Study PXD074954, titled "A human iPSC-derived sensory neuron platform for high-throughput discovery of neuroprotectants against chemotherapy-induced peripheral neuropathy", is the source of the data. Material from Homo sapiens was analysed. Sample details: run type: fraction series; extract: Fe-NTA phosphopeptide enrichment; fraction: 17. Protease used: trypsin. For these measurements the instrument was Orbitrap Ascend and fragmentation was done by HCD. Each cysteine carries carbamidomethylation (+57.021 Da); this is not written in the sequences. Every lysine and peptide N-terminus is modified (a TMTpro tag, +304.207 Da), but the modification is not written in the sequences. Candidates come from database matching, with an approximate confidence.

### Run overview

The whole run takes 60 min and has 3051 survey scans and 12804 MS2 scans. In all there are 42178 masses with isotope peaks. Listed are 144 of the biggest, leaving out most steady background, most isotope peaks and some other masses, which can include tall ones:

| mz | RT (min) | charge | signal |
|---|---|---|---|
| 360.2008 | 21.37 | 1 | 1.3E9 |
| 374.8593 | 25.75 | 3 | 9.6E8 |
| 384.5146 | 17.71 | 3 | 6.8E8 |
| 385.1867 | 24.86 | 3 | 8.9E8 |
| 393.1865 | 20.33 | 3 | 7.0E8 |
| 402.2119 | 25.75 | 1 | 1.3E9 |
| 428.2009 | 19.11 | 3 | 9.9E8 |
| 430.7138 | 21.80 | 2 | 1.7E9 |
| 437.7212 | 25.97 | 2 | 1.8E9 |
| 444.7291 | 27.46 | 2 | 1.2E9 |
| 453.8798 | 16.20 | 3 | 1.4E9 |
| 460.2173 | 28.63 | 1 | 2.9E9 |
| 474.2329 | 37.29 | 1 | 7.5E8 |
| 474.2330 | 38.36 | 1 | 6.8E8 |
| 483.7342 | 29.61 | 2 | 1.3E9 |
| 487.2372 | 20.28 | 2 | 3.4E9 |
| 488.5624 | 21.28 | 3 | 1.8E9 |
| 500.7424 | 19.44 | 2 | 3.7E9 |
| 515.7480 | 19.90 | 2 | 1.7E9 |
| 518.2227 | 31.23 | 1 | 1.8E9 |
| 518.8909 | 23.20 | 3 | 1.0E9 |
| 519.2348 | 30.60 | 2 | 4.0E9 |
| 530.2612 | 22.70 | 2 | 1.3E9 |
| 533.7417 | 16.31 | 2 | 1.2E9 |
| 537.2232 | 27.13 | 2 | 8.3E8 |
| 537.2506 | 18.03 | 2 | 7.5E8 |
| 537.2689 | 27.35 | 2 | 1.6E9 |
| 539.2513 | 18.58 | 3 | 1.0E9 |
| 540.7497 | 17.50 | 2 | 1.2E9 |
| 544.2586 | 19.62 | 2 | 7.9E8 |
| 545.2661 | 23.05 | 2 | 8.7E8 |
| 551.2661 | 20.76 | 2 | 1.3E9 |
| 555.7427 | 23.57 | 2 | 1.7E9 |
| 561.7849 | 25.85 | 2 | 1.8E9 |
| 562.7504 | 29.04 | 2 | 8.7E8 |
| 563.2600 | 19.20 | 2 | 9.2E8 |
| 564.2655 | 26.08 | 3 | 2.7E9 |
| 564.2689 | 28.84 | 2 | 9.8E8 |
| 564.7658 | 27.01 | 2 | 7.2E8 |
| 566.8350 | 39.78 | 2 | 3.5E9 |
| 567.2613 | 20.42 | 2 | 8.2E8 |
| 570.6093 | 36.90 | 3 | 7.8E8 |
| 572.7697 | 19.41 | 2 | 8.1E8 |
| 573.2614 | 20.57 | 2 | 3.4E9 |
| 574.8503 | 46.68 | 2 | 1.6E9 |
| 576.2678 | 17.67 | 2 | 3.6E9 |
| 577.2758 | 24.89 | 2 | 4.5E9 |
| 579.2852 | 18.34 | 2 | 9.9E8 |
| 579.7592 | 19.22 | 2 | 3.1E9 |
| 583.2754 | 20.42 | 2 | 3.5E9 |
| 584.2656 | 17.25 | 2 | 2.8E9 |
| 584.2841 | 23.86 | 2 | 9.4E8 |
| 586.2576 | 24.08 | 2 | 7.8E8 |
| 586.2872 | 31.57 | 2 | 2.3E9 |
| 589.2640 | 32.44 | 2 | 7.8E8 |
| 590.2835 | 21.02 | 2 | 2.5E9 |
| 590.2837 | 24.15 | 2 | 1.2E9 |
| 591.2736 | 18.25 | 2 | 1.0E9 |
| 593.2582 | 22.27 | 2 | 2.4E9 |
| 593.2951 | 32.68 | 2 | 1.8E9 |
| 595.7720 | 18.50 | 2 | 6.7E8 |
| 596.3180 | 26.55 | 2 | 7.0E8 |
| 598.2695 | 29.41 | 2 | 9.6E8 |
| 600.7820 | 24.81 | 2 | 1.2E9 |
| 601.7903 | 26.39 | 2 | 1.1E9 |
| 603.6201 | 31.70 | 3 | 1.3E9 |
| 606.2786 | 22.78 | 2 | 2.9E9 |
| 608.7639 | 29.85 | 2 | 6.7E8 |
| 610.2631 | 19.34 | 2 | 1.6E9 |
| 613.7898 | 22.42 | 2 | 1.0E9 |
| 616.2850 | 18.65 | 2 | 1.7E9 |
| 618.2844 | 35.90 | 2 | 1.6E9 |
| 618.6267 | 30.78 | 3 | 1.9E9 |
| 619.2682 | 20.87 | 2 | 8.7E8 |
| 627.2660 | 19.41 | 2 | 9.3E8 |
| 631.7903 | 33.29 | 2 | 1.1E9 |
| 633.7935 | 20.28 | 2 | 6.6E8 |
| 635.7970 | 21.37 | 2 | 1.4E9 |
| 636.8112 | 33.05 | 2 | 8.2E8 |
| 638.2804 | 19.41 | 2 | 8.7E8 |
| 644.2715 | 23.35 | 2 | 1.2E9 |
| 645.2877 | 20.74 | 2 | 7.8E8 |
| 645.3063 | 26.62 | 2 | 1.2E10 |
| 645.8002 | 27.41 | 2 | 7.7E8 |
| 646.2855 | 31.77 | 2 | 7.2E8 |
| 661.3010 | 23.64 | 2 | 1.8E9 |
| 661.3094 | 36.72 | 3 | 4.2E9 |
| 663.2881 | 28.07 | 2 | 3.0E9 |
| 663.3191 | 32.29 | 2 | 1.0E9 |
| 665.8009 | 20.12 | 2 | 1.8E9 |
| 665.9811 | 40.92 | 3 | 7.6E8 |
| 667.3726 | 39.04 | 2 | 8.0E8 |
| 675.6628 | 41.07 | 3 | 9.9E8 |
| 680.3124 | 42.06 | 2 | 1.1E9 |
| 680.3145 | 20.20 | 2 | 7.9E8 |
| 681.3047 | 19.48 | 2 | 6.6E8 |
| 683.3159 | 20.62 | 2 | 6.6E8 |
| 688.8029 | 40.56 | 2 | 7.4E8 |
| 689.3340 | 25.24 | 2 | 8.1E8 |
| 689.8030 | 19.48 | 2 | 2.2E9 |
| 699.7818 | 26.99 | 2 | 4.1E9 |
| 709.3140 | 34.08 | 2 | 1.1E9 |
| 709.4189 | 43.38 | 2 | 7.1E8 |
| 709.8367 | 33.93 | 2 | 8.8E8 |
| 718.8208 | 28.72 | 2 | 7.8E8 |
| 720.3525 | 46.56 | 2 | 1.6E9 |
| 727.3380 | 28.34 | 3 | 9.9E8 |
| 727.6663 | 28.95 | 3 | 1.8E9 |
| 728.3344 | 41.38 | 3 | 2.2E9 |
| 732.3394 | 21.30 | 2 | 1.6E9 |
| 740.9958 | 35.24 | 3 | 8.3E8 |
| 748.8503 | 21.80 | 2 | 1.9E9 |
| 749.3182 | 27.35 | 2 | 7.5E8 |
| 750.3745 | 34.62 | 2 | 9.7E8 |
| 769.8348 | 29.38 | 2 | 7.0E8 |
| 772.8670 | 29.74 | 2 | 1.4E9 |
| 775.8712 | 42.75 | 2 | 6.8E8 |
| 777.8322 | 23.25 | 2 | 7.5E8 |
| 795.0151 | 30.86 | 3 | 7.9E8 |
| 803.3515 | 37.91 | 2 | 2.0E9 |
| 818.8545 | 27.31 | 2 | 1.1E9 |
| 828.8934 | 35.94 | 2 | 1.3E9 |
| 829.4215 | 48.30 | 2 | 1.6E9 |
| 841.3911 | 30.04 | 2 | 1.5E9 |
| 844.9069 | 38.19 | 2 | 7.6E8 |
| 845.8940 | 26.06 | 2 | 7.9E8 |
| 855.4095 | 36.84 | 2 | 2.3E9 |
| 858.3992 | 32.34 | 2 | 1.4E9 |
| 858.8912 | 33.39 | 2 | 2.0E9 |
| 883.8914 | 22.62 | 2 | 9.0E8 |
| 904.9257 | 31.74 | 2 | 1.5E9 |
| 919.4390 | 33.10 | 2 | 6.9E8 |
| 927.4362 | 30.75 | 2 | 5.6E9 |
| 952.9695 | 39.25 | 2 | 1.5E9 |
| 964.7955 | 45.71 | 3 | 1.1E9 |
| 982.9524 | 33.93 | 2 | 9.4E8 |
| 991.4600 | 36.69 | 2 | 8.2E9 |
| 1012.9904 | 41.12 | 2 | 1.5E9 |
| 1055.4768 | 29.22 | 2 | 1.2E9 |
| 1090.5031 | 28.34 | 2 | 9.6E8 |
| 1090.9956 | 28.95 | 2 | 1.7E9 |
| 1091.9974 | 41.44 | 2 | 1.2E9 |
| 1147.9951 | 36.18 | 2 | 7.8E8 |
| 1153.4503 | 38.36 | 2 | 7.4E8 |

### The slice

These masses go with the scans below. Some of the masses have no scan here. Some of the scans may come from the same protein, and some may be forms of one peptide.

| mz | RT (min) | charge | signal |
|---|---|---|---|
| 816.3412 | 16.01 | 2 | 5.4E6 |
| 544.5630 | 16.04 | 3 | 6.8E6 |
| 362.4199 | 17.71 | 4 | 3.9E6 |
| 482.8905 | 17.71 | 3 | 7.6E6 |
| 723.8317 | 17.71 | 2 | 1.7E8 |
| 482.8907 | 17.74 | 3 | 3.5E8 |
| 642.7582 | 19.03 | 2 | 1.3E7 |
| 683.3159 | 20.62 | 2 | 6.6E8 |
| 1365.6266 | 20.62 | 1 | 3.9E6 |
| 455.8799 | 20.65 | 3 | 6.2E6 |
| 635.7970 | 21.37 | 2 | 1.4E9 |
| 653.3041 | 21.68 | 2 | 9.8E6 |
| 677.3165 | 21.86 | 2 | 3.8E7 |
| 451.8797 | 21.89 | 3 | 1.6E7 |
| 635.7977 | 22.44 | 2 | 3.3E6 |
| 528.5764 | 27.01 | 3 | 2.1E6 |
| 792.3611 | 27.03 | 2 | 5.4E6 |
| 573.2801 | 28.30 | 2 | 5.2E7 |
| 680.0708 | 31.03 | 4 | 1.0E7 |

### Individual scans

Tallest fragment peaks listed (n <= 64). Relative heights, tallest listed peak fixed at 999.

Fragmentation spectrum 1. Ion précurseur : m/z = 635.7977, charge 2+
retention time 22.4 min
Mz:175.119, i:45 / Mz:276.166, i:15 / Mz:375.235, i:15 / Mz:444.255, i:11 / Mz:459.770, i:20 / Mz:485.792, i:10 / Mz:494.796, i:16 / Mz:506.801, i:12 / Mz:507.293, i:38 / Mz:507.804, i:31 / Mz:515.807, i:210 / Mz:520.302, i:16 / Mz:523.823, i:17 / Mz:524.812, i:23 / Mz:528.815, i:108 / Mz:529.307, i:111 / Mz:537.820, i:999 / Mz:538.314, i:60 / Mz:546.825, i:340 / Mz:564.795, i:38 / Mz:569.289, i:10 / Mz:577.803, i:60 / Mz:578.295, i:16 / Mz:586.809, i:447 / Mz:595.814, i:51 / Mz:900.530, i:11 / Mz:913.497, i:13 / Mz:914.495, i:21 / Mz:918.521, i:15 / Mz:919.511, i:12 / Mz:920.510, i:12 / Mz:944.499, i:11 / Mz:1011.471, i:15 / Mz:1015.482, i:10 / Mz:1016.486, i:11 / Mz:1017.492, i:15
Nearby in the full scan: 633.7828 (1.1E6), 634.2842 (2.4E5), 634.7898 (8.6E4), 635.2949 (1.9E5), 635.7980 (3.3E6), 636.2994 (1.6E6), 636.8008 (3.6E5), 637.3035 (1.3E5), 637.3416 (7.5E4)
Peak labels: 175.119 (y1); 276.166 (y2); 375.235 (y3); 444.255 (y4-H3PO4); 586.809 (precursor-H3PO4 2+)
Top hit: S(ph)RTS(ph)VTR
Estimated confidence: leaning
Also possible: SRT(ph)S(ph)VTR [doubtful]; S(ph)RT(ph)SVTR [doubtful]
Positional isomers that this scan does not fully resolve.

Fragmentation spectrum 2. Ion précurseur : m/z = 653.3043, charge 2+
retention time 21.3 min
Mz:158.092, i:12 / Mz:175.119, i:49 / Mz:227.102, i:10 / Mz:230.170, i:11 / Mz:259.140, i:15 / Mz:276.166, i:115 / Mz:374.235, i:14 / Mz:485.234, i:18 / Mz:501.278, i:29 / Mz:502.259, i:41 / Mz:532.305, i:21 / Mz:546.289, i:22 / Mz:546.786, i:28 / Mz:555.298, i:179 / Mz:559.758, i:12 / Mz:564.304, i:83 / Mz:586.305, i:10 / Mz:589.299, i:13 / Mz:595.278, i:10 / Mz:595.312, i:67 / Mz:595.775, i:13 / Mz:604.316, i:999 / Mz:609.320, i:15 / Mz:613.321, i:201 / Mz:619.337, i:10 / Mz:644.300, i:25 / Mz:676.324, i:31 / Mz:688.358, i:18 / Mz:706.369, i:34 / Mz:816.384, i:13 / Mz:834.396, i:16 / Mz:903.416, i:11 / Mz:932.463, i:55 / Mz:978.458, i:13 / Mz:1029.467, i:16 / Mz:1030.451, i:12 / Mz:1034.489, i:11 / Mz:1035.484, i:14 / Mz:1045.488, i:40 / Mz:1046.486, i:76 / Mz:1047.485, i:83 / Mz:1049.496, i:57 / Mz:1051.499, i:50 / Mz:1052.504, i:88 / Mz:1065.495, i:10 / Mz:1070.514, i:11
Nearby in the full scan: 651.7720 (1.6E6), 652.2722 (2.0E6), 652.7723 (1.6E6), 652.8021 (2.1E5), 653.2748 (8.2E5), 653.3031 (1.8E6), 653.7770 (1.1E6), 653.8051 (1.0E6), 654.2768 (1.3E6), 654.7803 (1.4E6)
Peak labels: 175.119 (y1); 276.166 (y2); 502.259 (y4); 589.299 (y5); 676.324 (y6); 834.396 (y8); 1030.451 (b7); 158.092 (y1-NH3); 259.140 (y2-NH3); 485.234 (y4-NH3); 816.384 (y8-H2O); 532.305 (b3-H3PO4); 619.337 (b4-H3PO4); 706.369 (b5-H3PO4); 932.463 (b7-H3PO4); 604.316 (precursor-H3PO4 2+); 644.300 (precursor-H2O 2+); 227.102 (internal PE)
Top hit: S(ph)ASSSPETR
Estimated confidence: fairly confident

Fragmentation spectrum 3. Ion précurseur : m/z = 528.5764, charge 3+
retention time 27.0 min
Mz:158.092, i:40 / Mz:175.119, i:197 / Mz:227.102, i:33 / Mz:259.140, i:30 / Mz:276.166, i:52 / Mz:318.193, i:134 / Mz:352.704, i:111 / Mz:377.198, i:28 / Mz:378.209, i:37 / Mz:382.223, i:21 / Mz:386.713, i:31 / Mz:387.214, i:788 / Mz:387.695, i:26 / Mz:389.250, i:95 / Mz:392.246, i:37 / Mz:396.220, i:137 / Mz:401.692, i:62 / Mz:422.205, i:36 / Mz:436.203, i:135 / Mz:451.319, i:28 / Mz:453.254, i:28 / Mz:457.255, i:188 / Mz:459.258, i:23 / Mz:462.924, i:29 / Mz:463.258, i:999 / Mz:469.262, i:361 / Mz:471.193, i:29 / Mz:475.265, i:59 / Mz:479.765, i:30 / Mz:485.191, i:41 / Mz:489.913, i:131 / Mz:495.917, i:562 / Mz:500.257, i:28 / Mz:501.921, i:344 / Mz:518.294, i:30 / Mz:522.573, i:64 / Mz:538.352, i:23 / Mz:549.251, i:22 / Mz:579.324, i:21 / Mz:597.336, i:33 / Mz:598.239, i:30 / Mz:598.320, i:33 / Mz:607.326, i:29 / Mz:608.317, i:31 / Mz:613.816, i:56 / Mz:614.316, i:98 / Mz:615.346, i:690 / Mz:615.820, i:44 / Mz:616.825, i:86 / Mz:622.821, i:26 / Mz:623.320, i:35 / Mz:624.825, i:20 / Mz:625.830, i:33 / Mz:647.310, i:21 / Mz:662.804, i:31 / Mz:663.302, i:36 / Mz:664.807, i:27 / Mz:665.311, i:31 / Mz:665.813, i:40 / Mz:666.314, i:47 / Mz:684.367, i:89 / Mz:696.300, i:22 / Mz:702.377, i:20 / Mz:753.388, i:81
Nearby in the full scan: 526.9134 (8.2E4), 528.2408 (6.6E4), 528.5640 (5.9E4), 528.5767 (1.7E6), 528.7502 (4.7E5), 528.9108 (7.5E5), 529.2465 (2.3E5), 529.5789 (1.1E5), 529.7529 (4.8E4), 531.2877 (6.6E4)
Peak labels: 175.119 (y1); 276.166 (y2); 389.250 (y3); 518.294 (y4); 615.346 (y5); 392.246 (b1); 318.193 (b3 2+); 401.692 (b4 2+); 485.191 (b5 2+); 598.239 (b7 2+); 158.092 (y1-NH3); 259.140 (y2-NH3); 597.336 (y5-H2O); 598.320 (y5-NH3); 684.367 (y6-H3PO4); 352.704 (b4-H3PO4 2+); 436.203 (b5-H3PO4 2+); 549.251 (b7-H3PO4 2+); 696.300 (b9-H2O 2+); 495.917 (precursor-H3PO4 3+); 522.573 (precursor-H2O 3+)
Top hit: SSRS(ph)S(ph)PELTR
Estimated confidence: fairly confident
Also possible: SS(ph)RSS(ph)PELTR [doubtful]
Positional isomers that this scan does not fully resolve.

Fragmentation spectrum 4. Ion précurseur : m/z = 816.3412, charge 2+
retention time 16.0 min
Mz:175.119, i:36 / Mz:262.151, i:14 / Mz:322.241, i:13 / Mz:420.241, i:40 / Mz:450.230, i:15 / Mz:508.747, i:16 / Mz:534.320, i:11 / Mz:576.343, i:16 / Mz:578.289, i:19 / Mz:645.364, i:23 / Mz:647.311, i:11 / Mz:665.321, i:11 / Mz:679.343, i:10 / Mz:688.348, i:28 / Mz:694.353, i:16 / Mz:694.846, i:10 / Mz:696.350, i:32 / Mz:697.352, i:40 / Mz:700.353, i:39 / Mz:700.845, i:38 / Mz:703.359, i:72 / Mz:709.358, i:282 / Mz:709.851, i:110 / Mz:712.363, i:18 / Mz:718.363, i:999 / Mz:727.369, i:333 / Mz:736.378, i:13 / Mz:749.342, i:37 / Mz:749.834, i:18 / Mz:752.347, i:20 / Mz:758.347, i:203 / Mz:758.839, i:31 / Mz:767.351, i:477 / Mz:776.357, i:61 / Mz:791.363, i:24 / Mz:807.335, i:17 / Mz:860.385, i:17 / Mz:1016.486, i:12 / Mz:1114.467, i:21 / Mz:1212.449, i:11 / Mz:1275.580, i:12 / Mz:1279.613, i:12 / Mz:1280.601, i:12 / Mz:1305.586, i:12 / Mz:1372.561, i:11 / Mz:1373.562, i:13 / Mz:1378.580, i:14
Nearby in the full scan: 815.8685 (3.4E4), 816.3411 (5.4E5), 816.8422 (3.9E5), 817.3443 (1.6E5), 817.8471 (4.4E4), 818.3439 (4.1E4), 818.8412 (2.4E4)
Peak labels: 175.119 (y1); 262.151 (y2); 450.230 (y4); 578.289 (y5); 665.321 (y6); 1212.449 (y10); 420.241 (b1); 576.343 (b2); 647.311 (y6-H2O); 791.363 (y8-H3PO4); 1114.467 (y10-H3PO4); 645.364 (b3-H3PO4); 767.351 (precursor-H3PO4 2+); 807.335 (precursor-H2O 2+)
Top hit: DRS(ph)GS(ph)SQSTSR
Estimated confidence: leaning
Also possible: DRS(ph)GSS(ph)QSTSR [doubtful]
Positional isomers that this scan does not fully resolve.

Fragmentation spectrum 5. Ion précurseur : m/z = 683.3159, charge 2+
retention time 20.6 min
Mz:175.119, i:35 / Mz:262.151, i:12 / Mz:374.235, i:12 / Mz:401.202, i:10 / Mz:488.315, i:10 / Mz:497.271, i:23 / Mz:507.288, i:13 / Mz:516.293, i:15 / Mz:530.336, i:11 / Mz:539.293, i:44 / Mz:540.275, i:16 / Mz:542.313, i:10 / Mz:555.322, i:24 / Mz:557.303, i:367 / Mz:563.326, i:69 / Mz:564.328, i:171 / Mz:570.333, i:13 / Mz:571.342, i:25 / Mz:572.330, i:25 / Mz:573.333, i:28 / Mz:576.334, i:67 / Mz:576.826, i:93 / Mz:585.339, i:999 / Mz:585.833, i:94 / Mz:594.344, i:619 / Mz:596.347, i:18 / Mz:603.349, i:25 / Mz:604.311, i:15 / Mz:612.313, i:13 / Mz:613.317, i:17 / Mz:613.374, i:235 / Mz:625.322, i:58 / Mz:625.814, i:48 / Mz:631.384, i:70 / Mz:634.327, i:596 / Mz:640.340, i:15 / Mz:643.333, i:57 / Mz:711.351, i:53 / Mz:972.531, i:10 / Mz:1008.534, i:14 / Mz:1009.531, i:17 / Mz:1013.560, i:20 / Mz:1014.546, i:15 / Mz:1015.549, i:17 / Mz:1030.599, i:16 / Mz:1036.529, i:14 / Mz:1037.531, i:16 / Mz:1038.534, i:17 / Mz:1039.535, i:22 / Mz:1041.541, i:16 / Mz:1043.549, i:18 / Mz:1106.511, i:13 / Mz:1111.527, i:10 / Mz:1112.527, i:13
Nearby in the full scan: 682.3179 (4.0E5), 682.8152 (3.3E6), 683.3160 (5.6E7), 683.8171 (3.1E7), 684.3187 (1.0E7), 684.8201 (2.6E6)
Peak labels: 175.119 (y1); 262.151 (y2); 557.303 (y5); 539.293 (y5-H2O); 540.275 (y5-NH3); 640.340 (y6-H3PO4); 530.336 (b2-H3PO4); 711.351 (b3-H3PO4); 634.327 (precursor-H3PO4 2+)
Top hit: S(ph)RT(ph)PPTSR
Estimated confidence: fairly confident

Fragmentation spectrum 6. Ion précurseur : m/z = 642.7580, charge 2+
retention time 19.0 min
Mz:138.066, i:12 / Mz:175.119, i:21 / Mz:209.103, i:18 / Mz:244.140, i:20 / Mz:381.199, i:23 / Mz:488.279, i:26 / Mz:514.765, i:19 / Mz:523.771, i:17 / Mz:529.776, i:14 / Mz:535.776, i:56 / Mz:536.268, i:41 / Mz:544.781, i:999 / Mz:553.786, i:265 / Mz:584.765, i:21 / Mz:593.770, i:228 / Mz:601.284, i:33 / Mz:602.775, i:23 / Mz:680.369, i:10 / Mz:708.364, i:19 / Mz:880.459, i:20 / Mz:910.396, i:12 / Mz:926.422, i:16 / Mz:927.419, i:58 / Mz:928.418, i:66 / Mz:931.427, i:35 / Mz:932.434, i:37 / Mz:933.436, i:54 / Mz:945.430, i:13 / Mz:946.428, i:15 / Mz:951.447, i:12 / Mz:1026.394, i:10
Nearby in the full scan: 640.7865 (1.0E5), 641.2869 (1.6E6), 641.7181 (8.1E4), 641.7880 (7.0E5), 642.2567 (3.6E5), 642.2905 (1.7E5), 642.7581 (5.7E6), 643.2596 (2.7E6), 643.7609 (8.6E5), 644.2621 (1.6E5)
Peak labels: 175.119 (y1); 244.140 (y2-H3PO4); 381.199 (y3-H3PO4); 601.284 (y5-H3PO4); 488.279 (b3-H3PO4); 708.364 (b5-H3PO4); 593.770 (precursor-H3PO4 2+)
Top hit: GGS(ph)GYHS(ph)R
Estimated confidence: confident

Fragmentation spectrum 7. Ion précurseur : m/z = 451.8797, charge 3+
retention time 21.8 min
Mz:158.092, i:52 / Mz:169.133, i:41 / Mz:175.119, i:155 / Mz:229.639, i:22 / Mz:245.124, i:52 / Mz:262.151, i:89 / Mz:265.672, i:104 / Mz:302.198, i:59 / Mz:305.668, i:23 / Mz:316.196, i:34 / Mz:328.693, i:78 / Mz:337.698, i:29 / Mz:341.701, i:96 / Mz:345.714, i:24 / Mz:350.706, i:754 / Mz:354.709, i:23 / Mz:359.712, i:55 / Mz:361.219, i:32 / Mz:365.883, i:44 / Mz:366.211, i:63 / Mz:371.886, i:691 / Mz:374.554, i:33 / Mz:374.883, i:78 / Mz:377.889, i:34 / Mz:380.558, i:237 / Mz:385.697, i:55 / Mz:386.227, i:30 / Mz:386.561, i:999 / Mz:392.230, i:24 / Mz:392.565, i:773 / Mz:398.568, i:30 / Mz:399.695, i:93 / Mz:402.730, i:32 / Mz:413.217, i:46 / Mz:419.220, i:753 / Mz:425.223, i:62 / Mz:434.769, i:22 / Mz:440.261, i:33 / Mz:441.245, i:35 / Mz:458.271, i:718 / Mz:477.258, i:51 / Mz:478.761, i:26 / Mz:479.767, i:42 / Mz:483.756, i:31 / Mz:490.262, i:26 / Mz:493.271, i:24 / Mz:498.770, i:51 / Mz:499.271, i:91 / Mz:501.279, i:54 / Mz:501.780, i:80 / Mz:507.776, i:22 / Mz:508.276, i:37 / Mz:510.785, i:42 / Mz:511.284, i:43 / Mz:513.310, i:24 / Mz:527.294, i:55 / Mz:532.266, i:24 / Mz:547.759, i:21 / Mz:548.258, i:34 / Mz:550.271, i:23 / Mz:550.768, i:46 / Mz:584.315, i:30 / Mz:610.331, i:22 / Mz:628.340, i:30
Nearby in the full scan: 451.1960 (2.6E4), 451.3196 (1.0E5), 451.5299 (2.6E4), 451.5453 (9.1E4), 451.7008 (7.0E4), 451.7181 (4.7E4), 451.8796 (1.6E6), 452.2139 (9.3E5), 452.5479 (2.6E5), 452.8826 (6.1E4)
Peak labels: 175.119 (y1); 262.151 (y2); 361.219 (y3); 458.271 (y4); 229.639 (y4 2+); 158.092 (y1-NH3); 245.124 (y2-NH3); 440.261 (y4-H2O); 441.245 (y4-NH3); 527.294 (y5-H3PO4); 628.340 (y6-H3PO4); 265.672 (b2-H3PO4 2+); 316.196 (b3-H3PO4 2+); 399.695 (b4-H3PO4 2+); 419.220 (precursor-H3PO4 3+)
Top hit: S(ph)RTS(ph)PVSR
Estimated confidence: confident

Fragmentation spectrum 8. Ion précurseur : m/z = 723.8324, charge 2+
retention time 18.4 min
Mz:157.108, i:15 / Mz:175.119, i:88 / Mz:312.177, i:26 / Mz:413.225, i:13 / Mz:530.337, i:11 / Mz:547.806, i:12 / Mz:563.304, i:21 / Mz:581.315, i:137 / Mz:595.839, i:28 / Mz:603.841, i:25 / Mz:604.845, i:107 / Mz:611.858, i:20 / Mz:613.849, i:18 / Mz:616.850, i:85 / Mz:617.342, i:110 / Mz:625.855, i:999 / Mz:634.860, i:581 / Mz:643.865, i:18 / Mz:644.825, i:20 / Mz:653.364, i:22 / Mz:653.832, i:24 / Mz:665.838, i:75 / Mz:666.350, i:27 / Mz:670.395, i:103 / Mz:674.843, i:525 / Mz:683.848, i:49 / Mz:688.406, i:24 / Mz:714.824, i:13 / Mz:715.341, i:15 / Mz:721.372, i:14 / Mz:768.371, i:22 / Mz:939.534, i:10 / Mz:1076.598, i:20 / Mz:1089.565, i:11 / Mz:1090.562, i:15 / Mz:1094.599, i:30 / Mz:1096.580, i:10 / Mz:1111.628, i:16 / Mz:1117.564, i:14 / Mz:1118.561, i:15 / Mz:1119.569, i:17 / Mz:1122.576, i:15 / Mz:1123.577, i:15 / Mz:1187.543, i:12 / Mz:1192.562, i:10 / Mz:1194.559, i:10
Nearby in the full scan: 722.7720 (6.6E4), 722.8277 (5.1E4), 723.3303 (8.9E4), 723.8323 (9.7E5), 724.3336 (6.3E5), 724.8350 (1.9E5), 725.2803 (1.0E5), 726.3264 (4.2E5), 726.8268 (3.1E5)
Peak labels: 175.119 (y1); 312.177 (y2); 413.225 (y3); 581.315 (y5); 157.108 (y1-H2O); 563.304 (y5-H2O); 721.372 (y7-H3PO4); 530.337 (b2-H3PO4); 768.371 (b4-H3PO4); 674.843 (precursor-H3PO4 2+); 714.824 (precursor-H2O 2+)
Top hit: S(ph)RAS(ph)PATHR
Estimated confidence: confident

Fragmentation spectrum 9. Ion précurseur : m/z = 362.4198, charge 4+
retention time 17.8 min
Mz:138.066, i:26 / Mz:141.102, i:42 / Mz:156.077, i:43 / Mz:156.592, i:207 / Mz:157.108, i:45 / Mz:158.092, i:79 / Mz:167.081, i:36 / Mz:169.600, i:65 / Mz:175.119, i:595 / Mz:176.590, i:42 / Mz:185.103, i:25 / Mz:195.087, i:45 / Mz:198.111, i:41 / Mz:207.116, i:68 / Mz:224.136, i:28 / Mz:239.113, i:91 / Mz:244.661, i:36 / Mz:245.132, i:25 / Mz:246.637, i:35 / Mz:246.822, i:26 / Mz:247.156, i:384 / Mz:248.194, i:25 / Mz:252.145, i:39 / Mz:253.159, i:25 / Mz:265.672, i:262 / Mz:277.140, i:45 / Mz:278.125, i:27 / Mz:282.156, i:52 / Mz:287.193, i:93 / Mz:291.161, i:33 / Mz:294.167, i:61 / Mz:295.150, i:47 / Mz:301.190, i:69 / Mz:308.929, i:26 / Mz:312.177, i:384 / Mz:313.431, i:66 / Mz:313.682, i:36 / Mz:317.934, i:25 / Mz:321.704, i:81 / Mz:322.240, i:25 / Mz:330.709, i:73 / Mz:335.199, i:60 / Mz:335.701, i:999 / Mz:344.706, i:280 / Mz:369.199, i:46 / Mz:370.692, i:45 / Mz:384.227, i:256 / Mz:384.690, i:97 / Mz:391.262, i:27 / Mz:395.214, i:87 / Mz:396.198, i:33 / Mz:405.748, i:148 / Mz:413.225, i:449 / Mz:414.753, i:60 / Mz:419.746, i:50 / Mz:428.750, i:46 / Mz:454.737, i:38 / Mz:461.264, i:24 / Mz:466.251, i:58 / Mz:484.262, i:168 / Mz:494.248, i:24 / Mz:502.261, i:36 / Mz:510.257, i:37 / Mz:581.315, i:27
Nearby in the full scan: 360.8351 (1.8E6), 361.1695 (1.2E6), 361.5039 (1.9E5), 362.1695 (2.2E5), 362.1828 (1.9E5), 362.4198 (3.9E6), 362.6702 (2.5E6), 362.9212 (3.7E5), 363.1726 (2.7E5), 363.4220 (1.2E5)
The same neutral mass as scan 8, at another charge. Recurring here: scan 8's y1, y2, y3 and y5.
Peak labels: 175.119 (y1); 312.177 (y2); 156.592 (y2 2+); 413.225 (y3); 207.116 (y3 2+); 484.262 (y4); 581.315 (y5); 291.161 (y5 2+); 157.108 (y1-H2O); 158.092 (y1-NH3); 294.167 (y2-H2O); 295.150 (y2-NH3); 395.214 (y3-H2O); 396.198 (y3-NH3); 198.111 (y3-H2O 2+); 466.251 (y4-H2O); 282.156 (y5-H2O 2+); 265.672 (b2-H3PO4 2+); 301.190 (b3-H3PO4 2+); 384.690 (b4-H3PO4 2+); 239.113 (internal TH)
Top hit: S(ph)RAS(ph)PATHR
Estimated confidence: confident

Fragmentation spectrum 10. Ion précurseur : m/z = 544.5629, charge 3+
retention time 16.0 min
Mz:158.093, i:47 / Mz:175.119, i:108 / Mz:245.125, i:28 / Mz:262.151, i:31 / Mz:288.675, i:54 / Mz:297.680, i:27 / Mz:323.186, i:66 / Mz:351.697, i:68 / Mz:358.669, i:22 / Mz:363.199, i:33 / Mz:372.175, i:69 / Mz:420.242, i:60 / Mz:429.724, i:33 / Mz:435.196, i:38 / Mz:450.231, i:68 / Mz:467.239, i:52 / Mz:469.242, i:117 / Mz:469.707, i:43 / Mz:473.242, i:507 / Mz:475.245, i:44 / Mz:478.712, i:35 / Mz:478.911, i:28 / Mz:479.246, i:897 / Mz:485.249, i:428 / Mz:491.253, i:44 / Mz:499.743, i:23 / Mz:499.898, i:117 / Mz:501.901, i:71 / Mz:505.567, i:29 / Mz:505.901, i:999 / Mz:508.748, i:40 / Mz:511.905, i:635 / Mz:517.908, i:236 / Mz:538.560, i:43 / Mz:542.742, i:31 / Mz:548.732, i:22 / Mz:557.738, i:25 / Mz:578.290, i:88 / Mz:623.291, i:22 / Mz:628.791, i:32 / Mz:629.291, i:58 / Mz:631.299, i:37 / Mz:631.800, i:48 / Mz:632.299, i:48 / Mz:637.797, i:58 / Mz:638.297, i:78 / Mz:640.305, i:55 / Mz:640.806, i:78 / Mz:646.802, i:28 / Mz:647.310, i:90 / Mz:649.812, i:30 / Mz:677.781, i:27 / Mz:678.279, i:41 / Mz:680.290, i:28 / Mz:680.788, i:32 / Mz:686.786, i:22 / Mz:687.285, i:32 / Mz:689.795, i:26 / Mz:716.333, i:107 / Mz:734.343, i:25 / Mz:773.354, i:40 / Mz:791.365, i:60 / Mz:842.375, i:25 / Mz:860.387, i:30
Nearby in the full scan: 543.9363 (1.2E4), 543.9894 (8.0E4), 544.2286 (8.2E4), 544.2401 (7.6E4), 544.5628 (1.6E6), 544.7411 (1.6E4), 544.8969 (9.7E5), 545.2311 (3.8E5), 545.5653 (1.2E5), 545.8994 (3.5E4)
Peak labels: 175.119 (y1); 262.151 (y2); 363.199 (y3); 450.231 (y4); 578.290 (y5); 420.242 (b1); 288.675 (b2 2+); 372.175 (b3 2+); 158.093 (y1-NH3); 245.125 (y2-NH3); 647.310 (y6-H2O); 734.343 (y7-H3PO4); 791.365 (y8-H3PO4); 557.738 (y10-H3PO4 2+); 323.186 (b3-H3PO4 2+); 351.697 (b4-H3PO4 2+); 435.196 (b5-H3PO4 2+); 478.712 (b6-H3PO4 2+); 542.742 (b7-H3PO4 2+); 511.905 (precursor-H3PO4 3+); 538.560 (precursor-H2O 3+)
Top hit: DRS(ph)GS(ph)SQSTSR
Estimated confidence: tentative
Also possible: DRS(ph)GSS(ph)QSTSR [tentative]
Positional isomers that this scan does not fully resolve.

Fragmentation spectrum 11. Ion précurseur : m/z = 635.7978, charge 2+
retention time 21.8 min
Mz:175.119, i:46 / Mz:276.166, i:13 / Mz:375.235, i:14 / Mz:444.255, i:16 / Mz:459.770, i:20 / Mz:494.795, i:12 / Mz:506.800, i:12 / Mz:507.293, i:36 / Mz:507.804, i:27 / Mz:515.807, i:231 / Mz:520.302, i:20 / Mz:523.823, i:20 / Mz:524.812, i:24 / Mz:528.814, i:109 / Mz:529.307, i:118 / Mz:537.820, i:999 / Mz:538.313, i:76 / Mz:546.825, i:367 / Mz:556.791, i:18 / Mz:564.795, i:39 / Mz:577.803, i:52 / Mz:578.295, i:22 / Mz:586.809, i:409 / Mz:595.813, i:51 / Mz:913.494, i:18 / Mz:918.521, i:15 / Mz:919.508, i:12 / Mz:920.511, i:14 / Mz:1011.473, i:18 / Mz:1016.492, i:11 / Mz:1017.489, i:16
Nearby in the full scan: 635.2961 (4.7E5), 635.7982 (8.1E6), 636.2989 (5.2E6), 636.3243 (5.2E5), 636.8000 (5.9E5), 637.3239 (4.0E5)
Peak labels: 175.119 (y1); 276.166 (y2); 375.235 (y3); 444.255 (y4-H3PO4); 586.809 (precursor-H3PO4 2+)
Top hit: S(ph)RTS(ph)VTR
Estimated confidence: leaning
Also possible: SRT(ph)S(ph)VTR [doubtful]; S(ph)RT(ph)SVTR [doubtful]
Positional isomers that this scan does not fully resolve.

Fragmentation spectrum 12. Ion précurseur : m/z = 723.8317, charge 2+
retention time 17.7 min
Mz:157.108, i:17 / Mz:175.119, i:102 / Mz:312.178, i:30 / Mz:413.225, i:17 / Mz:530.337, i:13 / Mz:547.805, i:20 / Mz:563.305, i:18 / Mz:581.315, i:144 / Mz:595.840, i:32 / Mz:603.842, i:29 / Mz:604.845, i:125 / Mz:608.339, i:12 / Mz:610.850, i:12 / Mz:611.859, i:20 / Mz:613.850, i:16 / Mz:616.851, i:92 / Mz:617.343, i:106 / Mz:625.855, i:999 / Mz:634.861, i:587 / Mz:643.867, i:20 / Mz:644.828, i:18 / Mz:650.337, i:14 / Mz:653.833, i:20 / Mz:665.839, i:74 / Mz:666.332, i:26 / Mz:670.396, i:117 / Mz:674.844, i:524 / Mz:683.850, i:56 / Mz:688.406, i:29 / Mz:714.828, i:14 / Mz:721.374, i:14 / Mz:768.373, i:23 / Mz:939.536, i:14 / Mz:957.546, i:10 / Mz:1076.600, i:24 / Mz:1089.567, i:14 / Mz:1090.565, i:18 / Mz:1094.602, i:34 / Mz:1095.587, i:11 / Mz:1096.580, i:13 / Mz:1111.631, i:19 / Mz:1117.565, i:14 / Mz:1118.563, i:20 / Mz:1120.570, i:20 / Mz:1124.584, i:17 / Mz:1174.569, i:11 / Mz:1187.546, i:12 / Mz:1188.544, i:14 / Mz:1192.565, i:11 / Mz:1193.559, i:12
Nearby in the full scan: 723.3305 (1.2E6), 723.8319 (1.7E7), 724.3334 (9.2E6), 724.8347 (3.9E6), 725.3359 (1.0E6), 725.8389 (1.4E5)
The same neutral mass as scan 9, in a different charge state and at about the same time. The peaks in common include that scan's y1, y2, y3 and y5.
Peak labels: 175.119 (y1); 312.178 (y2); 413.225 (y3); 581.315 (y5); 157.108 (y1-H2O); 563.305 (y5-H2O); 650.337 (y6-H3PO4); 721.374 (y7-H3PO4); 530.337 (b2-H3PO4); 768.373 (b4-H3PO4); 1174.569 (b8-H3PO4); 674.844 (precursor-H3PO4 2+); 714.828 (precursor-H2O 2+)
Top hit: S(ph)RAS(ph)PATHR
Estimated confidence: confident

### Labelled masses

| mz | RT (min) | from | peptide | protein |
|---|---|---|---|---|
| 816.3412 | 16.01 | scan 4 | DRS(ph)GS(ph)SQSTSR (site uncertain) | SRRM2 |
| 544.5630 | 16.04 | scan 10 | DRS(ph)GS(ph)SQSTSR (site uncertain) | SRRM2 |
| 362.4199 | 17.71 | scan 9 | S(ph)RAS(ph)PATHR | SRRM2 |
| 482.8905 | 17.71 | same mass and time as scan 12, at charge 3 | S(ph)RAS(ph)PATHR | SRRM2 |
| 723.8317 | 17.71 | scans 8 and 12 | S(ph)RAS(ph)PATHR | SRRM2 |
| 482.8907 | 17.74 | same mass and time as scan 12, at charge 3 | S(ph)RAS(ph)PATHR | SRRM2 |
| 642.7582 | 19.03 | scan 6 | GGS(ph)GYHS(ph)R | SRRM2 |
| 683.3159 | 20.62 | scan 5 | S(ph)RT(ph)PPTSR | SRRM2 |
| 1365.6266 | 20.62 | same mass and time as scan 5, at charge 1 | S(ph)RT(ph)PPTSR | SRRM2 |
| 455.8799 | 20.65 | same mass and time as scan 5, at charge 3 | S(ph)RT(ph)PPTSR | SRRM2 |
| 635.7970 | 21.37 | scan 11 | S(ph)RTS(ph)VTR (site uncertain) | SRRM2 |
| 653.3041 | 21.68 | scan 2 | S(ph)ASSSPETR | SRRM2 |
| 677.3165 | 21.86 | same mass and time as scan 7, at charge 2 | S(ph)RTS(ph)PVSR | SRRM2 |
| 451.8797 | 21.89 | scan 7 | S(ph)RTS(ph)PVSR | SRRM2 |
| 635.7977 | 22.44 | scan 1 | S(ph)RTS(ph)VTR (site uncertain) | SRRM2 |
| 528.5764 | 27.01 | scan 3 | SSRS(ph)S(ph)PELTR (site uncertain) | SRRM2 |
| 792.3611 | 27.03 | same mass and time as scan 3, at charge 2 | SSRS(ph)S(ph)PELTR (site uncertain) | SRRM2 |
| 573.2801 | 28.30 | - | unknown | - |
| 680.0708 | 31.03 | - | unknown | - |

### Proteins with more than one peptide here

- Scans 1, 2, 3, 4, 5, 6, 7, 8, 9, 10, 11 and 12: 8 peptides of Serine/arginine repetitive matrix protein 2 (SRRM2, Q9UQ35). These scans cover residues 1690-1699, 1709-1717, 1789-1799, 1816-1823, 1842-1849, 1866-1874, 1890-1897 and 1902-1908 of its 2752 residues.